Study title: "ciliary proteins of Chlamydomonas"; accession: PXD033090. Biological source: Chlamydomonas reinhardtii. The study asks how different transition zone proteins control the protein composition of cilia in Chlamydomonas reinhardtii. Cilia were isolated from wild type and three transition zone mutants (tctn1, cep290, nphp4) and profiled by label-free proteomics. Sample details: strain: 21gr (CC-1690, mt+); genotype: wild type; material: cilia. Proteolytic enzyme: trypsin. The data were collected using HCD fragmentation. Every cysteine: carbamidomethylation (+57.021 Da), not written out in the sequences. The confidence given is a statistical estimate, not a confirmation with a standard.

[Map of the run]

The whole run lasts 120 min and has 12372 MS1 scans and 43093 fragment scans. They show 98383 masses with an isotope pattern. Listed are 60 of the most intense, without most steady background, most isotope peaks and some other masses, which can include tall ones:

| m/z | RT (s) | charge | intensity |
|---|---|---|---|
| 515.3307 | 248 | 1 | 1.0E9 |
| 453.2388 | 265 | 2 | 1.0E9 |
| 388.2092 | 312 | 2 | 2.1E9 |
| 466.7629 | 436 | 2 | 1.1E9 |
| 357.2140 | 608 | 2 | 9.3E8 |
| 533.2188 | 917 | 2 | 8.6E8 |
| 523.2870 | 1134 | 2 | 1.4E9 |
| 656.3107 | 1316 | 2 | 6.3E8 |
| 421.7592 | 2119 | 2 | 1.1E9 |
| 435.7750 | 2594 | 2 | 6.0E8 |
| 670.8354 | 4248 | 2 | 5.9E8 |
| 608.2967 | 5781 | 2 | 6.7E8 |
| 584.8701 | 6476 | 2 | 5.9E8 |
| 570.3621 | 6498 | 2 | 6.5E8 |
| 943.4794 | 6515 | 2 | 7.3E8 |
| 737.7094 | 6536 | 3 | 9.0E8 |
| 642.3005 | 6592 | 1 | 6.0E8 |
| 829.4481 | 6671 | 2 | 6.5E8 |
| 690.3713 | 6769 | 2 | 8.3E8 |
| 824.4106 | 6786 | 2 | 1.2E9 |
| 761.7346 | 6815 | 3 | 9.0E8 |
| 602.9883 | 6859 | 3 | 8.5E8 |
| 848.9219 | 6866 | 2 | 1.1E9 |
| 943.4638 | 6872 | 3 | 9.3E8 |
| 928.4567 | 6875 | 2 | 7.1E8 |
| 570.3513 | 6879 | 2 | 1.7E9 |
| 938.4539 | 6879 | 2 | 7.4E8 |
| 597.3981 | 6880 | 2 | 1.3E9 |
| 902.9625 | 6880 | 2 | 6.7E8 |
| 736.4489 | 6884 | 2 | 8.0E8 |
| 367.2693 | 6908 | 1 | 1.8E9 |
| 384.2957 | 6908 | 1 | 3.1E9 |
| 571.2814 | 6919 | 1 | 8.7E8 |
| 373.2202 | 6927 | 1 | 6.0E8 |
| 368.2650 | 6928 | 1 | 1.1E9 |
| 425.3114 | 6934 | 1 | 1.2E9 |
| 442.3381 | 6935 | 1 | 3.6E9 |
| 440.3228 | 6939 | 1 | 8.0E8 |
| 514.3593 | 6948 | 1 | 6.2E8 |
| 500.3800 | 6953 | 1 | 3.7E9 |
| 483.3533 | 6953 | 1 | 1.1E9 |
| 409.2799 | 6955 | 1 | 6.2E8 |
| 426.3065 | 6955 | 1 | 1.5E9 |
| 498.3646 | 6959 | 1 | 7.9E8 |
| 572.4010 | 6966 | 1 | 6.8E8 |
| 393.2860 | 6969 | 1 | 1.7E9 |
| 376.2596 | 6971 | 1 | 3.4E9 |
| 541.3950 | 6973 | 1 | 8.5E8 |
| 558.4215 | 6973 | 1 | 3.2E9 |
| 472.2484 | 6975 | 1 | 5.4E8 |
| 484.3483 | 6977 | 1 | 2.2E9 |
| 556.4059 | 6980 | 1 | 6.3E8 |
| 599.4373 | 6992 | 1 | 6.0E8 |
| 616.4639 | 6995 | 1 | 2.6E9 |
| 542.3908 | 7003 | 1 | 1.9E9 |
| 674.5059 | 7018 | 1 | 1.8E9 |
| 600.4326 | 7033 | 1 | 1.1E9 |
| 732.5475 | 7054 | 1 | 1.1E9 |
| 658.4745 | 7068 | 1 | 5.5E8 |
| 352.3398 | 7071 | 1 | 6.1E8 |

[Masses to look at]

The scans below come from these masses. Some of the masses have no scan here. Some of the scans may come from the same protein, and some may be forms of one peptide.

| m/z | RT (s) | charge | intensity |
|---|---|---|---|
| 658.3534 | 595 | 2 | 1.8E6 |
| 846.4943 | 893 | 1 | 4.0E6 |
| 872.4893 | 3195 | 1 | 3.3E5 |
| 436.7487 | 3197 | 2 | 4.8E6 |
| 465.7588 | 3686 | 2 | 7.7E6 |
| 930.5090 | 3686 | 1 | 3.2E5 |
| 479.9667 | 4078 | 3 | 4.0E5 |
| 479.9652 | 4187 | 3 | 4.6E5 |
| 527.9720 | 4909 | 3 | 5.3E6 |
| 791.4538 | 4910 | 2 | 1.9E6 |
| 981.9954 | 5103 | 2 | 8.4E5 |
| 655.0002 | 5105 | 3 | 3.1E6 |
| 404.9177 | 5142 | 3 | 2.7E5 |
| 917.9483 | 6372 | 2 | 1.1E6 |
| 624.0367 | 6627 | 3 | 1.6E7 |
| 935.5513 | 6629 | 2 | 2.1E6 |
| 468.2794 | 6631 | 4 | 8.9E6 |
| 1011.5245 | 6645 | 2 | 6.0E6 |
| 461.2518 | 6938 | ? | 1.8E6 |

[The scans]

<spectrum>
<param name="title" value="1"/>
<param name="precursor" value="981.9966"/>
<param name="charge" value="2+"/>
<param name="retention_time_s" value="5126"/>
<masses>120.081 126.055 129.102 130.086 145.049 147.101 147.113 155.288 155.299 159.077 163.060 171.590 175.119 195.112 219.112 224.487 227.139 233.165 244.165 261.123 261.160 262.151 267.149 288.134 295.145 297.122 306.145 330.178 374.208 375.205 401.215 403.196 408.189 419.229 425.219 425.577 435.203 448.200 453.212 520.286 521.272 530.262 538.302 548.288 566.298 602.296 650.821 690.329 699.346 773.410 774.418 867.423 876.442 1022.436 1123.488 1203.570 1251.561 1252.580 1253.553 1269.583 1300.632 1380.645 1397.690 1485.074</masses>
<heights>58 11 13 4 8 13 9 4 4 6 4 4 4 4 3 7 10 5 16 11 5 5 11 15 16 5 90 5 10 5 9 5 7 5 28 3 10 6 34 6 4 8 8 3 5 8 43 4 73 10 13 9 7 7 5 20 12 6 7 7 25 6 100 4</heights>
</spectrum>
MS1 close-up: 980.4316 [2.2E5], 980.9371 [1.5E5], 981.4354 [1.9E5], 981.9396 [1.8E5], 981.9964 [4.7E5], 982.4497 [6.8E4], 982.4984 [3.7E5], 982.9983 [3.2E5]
Interpreted peaks: 120.081 immonium F; 129.102 y1-H2O; 130.086 y1-NH3; 147.113 y1; 159.077 b2; 195.112 internal PP; 219.112 internal AF; 233.165 internal FL-CO; 261.160 internal FL; 267.149 internal FF-CO; 288.134 b3-H2O; 295.145 internal FF; 306.145 b3; 425.219 a4; 435.203 b4-H2O; 453.212 b4; 538.302 a5; 548.288 b5-H2O; 566.298 b5; 602.296 y10^2; 650.821 y11^2; 699.346 y12^2; 876.442 y7; 1203.570 y10; 1300.632 y11; 1380.645 y12-NH3; 1397.690 y12
Best match: SAFFLPPPTEQNEETKK
How sure: 99%
Protein: Uncharacterized protein (CHLRE_12g511050v5, A8IKR9)

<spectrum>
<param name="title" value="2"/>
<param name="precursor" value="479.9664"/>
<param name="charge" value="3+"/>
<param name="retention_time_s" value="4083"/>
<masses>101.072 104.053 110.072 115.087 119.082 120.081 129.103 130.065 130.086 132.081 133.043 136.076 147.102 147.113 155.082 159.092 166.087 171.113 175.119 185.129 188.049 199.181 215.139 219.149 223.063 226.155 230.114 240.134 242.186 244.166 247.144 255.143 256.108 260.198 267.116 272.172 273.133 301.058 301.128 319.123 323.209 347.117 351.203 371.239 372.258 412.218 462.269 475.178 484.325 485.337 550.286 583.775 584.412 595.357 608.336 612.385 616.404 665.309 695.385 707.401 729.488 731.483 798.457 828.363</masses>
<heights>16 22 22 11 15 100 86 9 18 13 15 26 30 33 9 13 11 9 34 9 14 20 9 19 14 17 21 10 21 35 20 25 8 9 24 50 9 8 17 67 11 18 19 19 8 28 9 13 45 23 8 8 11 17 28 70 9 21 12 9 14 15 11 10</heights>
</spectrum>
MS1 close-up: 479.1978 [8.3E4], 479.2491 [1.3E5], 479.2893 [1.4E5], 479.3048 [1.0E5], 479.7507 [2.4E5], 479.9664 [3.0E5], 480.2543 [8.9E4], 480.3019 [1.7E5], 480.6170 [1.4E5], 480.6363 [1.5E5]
Interpreted peaks: 120.081 immonium F; 129.103 y1-H2O; 130.086 y1-NH3; 147.113 y1; 226.155 y2-H2O; 240.134 b2-H2O; 244.166 y2; 255.143 b5^2; 351.203 internal PGPV; 372.258 y3; 412.218 b4; 485.337 y4; 584.412 y5; 608.336 b6; 707.401 b7; 731.483 y6
Best match: KEPGPVVFVLKPK
How sure: 99%
Protein: Uncharacterized protein (CHLRE_12g511050v5, A8IKR9)

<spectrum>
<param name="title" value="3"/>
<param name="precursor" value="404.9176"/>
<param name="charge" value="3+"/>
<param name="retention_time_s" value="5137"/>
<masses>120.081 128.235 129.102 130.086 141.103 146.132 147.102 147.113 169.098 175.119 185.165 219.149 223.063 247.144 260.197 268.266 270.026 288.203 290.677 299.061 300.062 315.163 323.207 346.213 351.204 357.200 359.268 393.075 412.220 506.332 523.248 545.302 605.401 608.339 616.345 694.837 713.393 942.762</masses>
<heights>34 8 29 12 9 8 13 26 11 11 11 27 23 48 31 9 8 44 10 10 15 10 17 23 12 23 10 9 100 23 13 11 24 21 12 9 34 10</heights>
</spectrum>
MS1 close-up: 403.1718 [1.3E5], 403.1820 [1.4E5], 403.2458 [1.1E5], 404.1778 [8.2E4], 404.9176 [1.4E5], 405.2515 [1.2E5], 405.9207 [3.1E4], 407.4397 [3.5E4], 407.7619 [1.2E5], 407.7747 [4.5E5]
Relative to scan 2, this peptide measures about 225.15 Da lighter. Recurring here: that scan's b4, b6 and y1. Moved by the same mass: scan 2's y4 to 260.197 (y2 here), y5 to 359.268 (y3 here), y6 to 506.332 (y4 here).
Interpreted peaks: 120.081 immonium F; 129.102 y1-H2O; 130.086 y1-NH3; 147.113 y1; 169.098 b3-H2O^2; 260.197 y2; 346.213 internal VVF; 351.204 internal PGPV; 359.268 y3; 412.220 b4; 506.332 y4; 605.401 y5; 608.339 b6
Best match: KEPGPVVFVLK
How sure: 99%
Protein: Uncharacterized protein (CHLRE_12g511050v5, A8IKR9)

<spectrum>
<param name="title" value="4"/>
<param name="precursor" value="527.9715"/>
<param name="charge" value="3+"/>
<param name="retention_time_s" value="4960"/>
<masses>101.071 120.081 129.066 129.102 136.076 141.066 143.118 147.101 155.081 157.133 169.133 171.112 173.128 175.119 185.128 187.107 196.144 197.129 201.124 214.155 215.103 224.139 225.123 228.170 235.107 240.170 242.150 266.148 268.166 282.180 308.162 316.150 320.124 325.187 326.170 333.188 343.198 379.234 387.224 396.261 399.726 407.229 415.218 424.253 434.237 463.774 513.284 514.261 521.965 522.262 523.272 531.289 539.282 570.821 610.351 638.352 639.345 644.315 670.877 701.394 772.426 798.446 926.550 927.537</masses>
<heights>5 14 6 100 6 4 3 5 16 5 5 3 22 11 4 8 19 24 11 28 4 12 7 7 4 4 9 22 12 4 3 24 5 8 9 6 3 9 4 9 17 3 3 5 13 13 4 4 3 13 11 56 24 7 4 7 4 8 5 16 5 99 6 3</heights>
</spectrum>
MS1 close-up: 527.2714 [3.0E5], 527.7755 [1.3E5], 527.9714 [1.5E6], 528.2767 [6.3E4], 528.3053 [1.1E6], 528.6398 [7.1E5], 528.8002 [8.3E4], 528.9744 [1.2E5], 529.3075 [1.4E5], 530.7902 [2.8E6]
Interpreted peaks: 101.071 a1; 143.118 internal GL-CO; 155.081 internal PG; 171.112 internal GL; 173.128 internal TV-CO; 175.119 y1; 187.107 internal VD-CO; 201.124 internal TV; 214.155 a2; 215.103 internal VD; 224.139 b2-H2O; 225.123 b2-NH3; 228.170 internal VK; 242.150 b2; 266.148 y5^2; 268.166 internal PGL; 316.150 internal TVD; 325.187 b3-H2O; 326.170 b3-NH3; 333.188 y3; 343.198 b3; 396.261 internal KPGL; 399.726 y8^2; 415.218 internal TVDV; 424.253 b4-H2O; 434.237 y4; 463.774 y9^2; 514.261 y5-NH3; 521.965 precursor-H2O^3; 531.289 y5; 539.282 b5-H2O; 570.821 y11^2; 638.352 b6-H2O; 670.877 y13^2; 701.394 y7; 798.446 y8; 926.550 y9
Best match: QLTVDVKPGLPTGTR
How sure: 99%
Protein: Uncharacterized protein (CHLRE_12g511050v5, A8IKR9)

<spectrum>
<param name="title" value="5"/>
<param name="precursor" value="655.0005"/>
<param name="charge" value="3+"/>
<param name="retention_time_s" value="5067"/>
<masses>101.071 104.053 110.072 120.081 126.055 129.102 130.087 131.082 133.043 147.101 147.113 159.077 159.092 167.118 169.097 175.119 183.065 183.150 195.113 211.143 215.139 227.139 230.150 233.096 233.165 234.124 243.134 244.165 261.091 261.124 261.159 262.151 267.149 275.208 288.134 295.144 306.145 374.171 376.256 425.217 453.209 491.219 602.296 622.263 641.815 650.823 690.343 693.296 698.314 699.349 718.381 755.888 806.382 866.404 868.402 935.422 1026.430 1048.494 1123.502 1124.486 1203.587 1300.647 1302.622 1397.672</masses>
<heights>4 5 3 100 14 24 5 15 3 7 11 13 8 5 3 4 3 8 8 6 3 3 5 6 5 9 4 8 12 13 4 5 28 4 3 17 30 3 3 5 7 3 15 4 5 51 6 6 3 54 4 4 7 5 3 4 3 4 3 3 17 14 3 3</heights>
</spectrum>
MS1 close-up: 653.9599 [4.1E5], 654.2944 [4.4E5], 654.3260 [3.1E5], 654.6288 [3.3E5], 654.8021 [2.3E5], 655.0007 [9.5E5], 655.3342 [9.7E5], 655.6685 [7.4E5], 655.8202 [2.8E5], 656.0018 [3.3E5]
Same neutral mass as scan 1, at another charge. Recurring here: scan 1's b3, b4, y1, y10, y10^2, y11, y11^2 and y12^2.
Interpreted peaks: 101.071 immonium Q; 120.081 immonium F; 129.102 y1-H2O; 130.087 y1-NH3; 131.082 a2; 147.113 y1; 159.077 b2; 167.118 internal PP-CO; 183.150 internal LP-CO; 195.113 internal PP; 211.143 internal LP; 230.150 internal TK; 233.165 internal FL-CO; 261.159 internal FL; 267.149 internal FF-CO; 275.208 y2; 288.134 b3-H2O; 295.144 internal FF; 306.145 b3; 376.256 y3; 425.217 a4; 453.209 b4; 602.296 y10^2; 641.815 y11-H2O^2; 650.823 y11^2; 690.343 y12-H2O^2; 699.349 y12^2; 755.888 y13^2; 1203.587 y10; 1300.647 y11
Best match: SAFFLPPPTEQNEETKK
How sure: 99%
Protein: Uncharacterized protein (CHLRE_12g511050v5, A8IKR9)

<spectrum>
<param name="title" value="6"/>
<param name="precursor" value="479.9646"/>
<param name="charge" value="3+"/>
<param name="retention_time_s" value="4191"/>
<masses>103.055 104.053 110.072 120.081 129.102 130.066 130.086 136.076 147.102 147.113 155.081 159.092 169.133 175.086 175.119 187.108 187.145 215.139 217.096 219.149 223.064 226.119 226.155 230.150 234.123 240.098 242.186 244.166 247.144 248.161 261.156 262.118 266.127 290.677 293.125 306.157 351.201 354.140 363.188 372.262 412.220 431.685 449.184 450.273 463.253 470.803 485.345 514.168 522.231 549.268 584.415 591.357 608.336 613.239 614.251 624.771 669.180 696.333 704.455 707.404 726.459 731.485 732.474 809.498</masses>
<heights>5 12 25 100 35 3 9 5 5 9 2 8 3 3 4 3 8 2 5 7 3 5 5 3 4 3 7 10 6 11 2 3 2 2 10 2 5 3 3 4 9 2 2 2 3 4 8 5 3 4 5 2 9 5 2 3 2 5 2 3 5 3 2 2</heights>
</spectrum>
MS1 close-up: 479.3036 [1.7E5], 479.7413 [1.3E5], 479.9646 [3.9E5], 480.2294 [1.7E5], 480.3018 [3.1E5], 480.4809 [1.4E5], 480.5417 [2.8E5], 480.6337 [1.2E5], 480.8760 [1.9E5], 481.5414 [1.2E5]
The same precursor as scan 2, but 2 min later. Shared peaks include that scan's b6, b7, y1, y2, y3, y4, y5 and y6.
Interpreted peaks: 120.081 immonium F; 129.102 y1-H2O; 130.086 y1-NH3; 147.113 y1; 226.155 y2-H2O; 230.150 a2; 244.166 y2; 351.201 internal PGPV; 372.262 y3; 412.220 b4; 450.273 internal PGPVV; 485.345 y4; 584.415 y5; 608.336 b6; 707.404 b7; 731.485 y6
Best match: KEPGPVVFVLKPK
How sure: 99%
Protein: Uncharacterized protein (CHLRE_12g511050v5, A8IKR9)

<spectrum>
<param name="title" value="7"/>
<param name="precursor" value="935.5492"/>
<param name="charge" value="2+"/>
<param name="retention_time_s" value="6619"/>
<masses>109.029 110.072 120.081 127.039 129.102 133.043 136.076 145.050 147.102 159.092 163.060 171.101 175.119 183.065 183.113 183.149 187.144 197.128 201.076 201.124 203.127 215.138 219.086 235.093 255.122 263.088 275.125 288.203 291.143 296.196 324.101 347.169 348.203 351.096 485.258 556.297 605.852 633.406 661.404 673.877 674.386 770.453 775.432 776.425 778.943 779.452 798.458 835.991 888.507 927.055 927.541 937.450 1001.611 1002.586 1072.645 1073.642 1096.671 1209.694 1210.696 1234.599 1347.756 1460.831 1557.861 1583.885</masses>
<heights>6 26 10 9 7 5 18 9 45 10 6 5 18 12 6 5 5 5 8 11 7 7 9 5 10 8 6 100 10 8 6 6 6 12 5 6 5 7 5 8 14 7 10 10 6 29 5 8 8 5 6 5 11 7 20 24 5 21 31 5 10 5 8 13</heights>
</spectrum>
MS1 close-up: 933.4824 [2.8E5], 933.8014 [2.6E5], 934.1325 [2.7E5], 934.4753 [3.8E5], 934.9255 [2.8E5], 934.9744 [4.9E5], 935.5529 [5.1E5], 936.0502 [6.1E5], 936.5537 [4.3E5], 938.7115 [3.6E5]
Interpreted peaks: 110.072 immonium H; 175.119 y1; 183.113 b2-H2O; 201.124 b2; 288.203 y2; 296.196 b3-H2O; 348.203 internal PLH; 556.297 internal PLHHA; 633.406 a6; 661.404 b6; 673.877 y12^2; 775.432 y7; 778.943 y14^2; 798.458 b7; 888.507 y8; 1001.611 y9; 1072.645 y10; 1073.642 y10 13C; 1209.694 y11
Best match: VTLPLHHALIGTTLDIR
How sure: 98%
Protein: Uncharacterized protein (CHLRE_12g511050v5, A8IKR9)

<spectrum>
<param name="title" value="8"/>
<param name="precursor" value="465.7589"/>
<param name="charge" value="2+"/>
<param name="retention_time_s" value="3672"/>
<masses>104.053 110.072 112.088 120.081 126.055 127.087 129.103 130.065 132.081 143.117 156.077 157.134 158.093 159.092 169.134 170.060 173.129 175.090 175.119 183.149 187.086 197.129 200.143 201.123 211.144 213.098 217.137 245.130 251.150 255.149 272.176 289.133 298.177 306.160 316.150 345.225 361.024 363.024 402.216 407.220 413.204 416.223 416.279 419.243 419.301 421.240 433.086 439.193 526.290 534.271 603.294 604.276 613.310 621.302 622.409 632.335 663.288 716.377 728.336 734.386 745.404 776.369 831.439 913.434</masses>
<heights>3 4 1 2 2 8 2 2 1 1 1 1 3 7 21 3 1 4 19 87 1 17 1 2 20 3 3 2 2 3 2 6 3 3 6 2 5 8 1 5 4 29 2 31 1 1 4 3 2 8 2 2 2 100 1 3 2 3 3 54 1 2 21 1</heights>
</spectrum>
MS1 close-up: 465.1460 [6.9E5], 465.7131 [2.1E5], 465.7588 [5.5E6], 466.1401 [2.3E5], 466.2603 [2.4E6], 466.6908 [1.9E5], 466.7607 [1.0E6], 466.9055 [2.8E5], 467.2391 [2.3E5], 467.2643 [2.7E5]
Interpreted peaks: 104.053 immonium M; 112.088 immonium R-NH3; 158.093 y1-NH3; 169.134 a2; 173.129 internal IS-CO; 175.119 y1; 183.149 internal PI-CO; 197.129 b2; 201.123 internal IS; 211.144 internal PI; 217.137 internal IM-CO; 245.130 internal IM; 289.133 y2-NH3; 298.177 internal PIS; 306.160 y2; 316.150 internal ISD; 402.216 y3-NH3; 407.220 y7-H2O^2; 413.204 internal PISD; 416.223 y7^2; 419.243 y3; 526.290 internal PISDI; 534.271 y4; 603.294 y5-H2O; 604.276 y5-NH3; 621.302 y5; 716.377 y6-H2O; 734.386 y6; 831.439 y7
Best match: VPISDIMR
How sure: 99%
Protein: Uncharacterized protein (CHLRE_12g511050v5, A8IKR9)

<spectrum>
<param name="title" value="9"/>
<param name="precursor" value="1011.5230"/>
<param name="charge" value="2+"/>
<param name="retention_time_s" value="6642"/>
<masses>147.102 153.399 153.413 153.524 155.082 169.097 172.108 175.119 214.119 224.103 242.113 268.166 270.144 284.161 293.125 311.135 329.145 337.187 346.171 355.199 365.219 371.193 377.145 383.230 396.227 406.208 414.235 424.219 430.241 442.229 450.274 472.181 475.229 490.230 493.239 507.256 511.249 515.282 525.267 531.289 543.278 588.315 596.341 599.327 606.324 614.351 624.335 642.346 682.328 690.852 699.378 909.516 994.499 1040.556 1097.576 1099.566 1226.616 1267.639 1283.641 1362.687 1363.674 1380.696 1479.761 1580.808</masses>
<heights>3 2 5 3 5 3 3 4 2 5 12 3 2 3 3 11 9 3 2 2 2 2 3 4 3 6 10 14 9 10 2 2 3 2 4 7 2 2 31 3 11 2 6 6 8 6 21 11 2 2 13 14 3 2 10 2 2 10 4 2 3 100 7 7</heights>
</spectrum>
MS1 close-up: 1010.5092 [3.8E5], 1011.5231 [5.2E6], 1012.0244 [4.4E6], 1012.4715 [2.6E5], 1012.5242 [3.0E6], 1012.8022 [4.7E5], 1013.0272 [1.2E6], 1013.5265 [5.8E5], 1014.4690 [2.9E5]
Interpreted peaks: 155.082 b2; 169.097 internal PA; 175.119 y1; 214.119 a3; 224.103 b3-H2O; 242.113 b3; 270.144 internal PAT; 311.135 b4-H2O; 329.145 b4; 355.199 internal TVPG; 383.230 internal LPAT; 414.235 a5; 424.219 b5-H2O; 430.241 y4; 442.229 b5; 515.282 a6; 525.267 b6-H2O; 531.289 y5; 543.278 b6; 614.351 a7; 624.335 b7-H2O; 642.346 b7; 690.852 y14^2; 699.378 y7; 909.516 y9; 1040.556 y10; 1097.576 y11; 1226.616 y12; 1283.641 y13; 1362.687 y14-H2O; 1363.674 y14-NH3; 1380.696 y14; 1479.761 y15; 1580.808 y16
Best match: PGSSLTVPGEGMPLPATPSAR
How sure: 99%
Protein: Uncharacterized protein (CHLRE_12g511050v5, A8IKR9)

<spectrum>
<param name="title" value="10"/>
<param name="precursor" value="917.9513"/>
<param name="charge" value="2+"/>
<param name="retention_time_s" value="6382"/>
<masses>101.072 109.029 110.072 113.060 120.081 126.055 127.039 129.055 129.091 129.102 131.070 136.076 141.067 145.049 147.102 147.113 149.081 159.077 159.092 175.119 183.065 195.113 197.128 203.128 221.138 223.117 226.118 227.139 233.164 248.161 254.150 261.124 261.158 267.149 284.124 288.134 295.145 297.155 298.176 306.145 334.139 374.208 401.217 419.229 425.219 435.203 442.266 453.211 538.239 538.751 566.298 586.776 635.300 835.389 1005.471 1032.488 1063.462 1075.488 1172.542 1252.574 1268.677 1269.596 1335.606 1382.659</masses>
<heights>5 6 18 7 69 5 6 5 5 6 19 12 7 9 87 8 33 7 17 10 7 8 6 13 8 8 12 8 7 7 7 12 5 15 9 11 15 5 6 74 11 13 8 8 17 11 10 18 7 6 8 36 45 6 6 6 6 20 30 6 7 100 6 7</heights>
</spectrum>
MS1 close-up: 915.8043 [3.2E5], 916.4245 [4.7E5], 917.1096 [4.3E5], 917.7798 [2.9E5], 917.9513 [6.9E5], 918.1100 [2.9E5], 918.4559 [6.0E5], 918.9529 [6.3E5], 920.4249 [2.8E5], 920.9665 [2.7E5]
Against scan 1, this peptide measures about 128.09 Da lighter. Recurring here: that scan's b2, b3, b4, b5 and y1. Moved by the same mass, divided by the ion's charge: that scan's y10 to 1075.488 (y9 here), y11 to 1172.542 (y10 here), y11^2 to 586.776 (y10^2 here), y12 to 1269.596 (y11 here), y12^2 to 635.300 (y11^2 here).
Interpreted peaks: 101.072 immonium Q; 120.081 immonium F; 129.102 y1-H2O; 141.067 b2-H2O; 147.113 y1; 159.077 b2; 195.113 internal PP; 233.164 internal FL-CO; 248.161 y2; 261.158 internal FL; 267.149 internal FF-CO; 288.134 b3-H2O; 295.145 internal FF; 306.145 b3; 425.219 a4; 435.203 b4-H2O; 453.211 b4; 566.298 b5; 586.776 y10^2; 635.300 y11^2; 1075.488 y9; 1172.542 y10; 1252.574 y11-NH3; 1269.596 y11
Best match: SAFFLPPPTEQNEETK
How sure: 99%
Protein: Uncharacterized protein (CHLRE_12g511050v5, A8IKR9)

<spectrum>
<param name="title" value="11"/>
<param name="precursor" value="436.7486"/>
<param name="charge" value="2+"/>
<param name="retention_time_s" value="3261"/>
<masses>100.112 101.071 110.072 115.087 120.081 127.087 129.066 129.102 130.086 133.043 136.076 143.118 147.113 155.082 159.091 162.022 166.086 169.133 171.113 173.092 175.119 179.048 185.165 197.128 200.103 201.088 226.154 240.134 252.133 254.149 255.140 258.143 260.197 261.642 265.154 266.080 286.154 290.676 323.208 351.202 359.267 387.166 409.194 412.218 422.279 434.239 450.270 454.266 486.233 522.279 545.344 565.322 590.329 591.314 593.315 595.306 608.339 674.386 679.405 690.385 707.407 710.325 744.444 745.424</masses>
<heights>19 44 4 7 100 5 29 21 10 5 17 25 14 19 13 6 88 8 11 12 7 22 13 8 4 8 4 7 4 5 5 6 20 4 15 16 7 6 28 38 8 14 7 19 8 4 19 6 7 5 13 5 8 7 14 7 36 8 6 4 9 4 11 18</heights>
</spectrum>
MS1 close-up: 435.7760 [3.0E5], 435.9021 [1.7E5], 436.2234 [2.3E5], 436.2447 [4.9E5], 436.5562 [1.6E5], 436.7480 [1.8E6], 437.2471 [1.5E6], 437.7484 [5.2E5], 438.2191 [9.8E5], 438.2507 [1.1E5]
Compared with scan 3, the neutral mass is about 340.25 Da lighter. The peaks in common include that scan's b4 and b6. Shifted by that mass: scan 3's y4 to 166.086 (y1 here), y5 to 265.154 (y2 here).
Interpreted peaks: 120.081 immonium F; 166.086 y1; 240.134 b2-H2O; 252.133 internal PGP; 254.149 internal GPV; 255.140 b5^2; 258.143 b2; 265.154 y2; 351.202 internal PGPV; 412.218 b4; 450.270 internal PGPVV; 590.329 b6-H2O; 591.314 b6-NH3; 608.339 b6; 690.385 b7-NH3; 707.407 b7
Best match: KEPGPVVF
How sure: 98%
Protein: Uncharacterized protein (CHLRE_12g511050v5, A8IKR9)

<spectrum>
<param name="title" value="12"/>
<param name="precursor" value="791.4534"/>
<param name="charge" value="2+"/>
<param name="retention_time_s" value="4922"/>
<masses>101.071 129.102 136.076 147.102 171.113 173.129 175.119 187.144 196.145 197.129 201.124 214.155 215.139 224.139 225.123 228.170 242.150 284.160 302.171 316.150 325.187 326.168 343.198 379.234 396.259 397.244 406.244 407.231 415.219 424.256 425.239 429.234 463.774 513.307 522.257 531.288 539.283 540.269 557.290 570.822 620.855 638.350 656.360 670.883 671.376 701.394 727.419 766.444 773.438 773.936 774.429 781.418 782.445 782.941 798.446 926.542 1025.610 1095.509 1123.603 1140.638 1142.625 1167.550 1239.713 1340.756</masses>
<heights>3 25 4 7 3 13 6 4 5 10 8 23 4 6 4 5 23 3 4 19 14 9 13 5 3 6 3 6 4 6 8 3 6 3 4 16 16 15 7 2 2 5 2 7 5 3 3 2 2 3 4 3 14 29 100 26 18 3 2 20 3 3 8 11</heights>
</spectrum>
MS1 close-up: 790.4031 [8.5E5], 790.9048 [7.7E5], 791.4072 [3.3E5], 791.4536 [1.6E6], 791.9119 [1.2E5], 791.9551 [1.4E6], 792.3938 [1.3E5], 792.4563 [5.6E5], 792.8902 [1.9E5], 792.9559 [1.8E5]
The same neutral mass as scan 4, in a different charge state. The peaks in common include scan 4's y1, y5, y7, y8, y9, y9^2, y11^2 and y13^2.
Interpreted peaks: 101.071 a1; 171.113 internal GL; 173.129 internal TV-CO; 175.119 y1; 187.144 internal LT-CO; 197.129 internal LT-H2O; 201.124 internal TV; 214.155 a2; 215.139 internal LT; 224.139 b2-H2O; 225.123 b2-NH3; 228.170 internal VK; 242.150 b2; 316.150 internal TVD; 325.187 b3-H2O; 326.168 b3-NH3; 343.198 b3; 396.259 internal KPGL; 415.219 internal TVDV; 424.256 b4-H2O; 425.239 b4-NH3; 429.234 internal LTVD; 463.774 y9^2; 513.307 y10^2; 531.288 y5; 539.283 b5-H2O; 540.269 b5-NH3; 557.290 b5; 570.822 y11^2; 638.350 b6-H2O; 656.360 b6; 670.883 y13^2; 701.394 y7; 727.419 y14^2; 766.444 b7-H2O; 781.418 y8-NH3; 782.445 precursor-H2O^2; 782.941 precursor-NH3^2; 798.446 y8; 926.542 y9; 1025.610 y10; 1123.603 y11-NH3; 1140.638 y11; 1239.713 y12; 1340.756 y13
Best match: QLTVDVKPGLPTGTR
How sure: 99%
Protein: Uncharacterized protein (CHLRE_12g511050v5, A8IKR9)

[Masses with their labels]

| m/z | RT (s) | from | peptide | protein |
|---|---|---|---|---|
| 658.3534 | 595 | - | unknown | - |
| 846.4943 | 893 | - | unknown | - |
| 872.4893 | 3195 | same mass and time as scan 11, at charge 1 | KEPGPVVF | Uncharacterized protein (A8IKR9) |
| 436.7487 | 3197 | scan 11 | KEPGPVVF | Uncharacterized protein (A8IKR9) |
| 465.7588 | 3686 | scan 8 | VPISDIMR | Uncharacterized protein (A8IKR9) |
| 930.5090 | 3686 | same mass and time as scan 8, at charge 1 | VPISDIMR | Uncharacterized protein (A8IKR9) |
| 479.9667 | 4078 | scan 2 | KEPGPVVFVLKPK | Uncharacterized protein (A8IKR9) |
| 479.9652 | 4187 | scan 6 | KEPGPVVFVLKPK | Uncharacterized protein (A8IKR9) |
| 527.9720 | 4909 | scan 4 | QLTVDVKPGLPTGTR | Uncharacterized protein (A8IKR9) |
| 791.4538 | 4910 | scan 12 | QLTVDVKPGLPTGTR | Uncharacterized protein (A8IKR9) |
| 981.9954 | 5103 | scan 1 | SAFFLPPPTEQNEETKK | Uncharacterized protein (A8IKR9) |
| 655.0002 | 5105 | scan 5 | SAFFLPPPTEQNEETKK | Uncharacterized protein (A8IKR9) |
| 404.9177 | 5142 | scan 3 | KEPGPVVFVLK | Uncharacterized protein (A8IKR9) |
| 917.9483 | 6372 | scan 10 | SAFFLPPPTEQNEETK | Uncharacterized protein (A8IKR9) |
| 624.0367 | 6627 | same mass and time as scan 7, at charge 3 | VTLPLHHALIGTTLDIR | Uncharacterized protein (A8IKR9) |
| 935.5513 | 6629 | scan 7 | VTLPLHHALIGTTLDIR | Uncharacterized protein (A8IKR9) |
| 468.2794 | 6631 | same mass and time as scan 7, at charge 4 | VTLPLHHALIGTTLDIR | Uncharacterized protein (A8IKR9) |
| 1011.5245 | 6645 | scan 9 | PGSSLTVPGEGMPLPATPSAR | Uncharacterized protein (A8IKR9) |
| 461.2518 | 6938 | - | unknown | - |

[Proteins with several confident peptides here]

- Scans 1, 2, 3, 4, 5, 6, 7, 8, 9, 10, 11 and 12: 9 peptides of Uncharacterized protein (CHLRE_12g511050v5, A8IKR9). These scans cover residues 175-189, 202-214, 230-246, 255-283 and 308-324 of its 346 residues.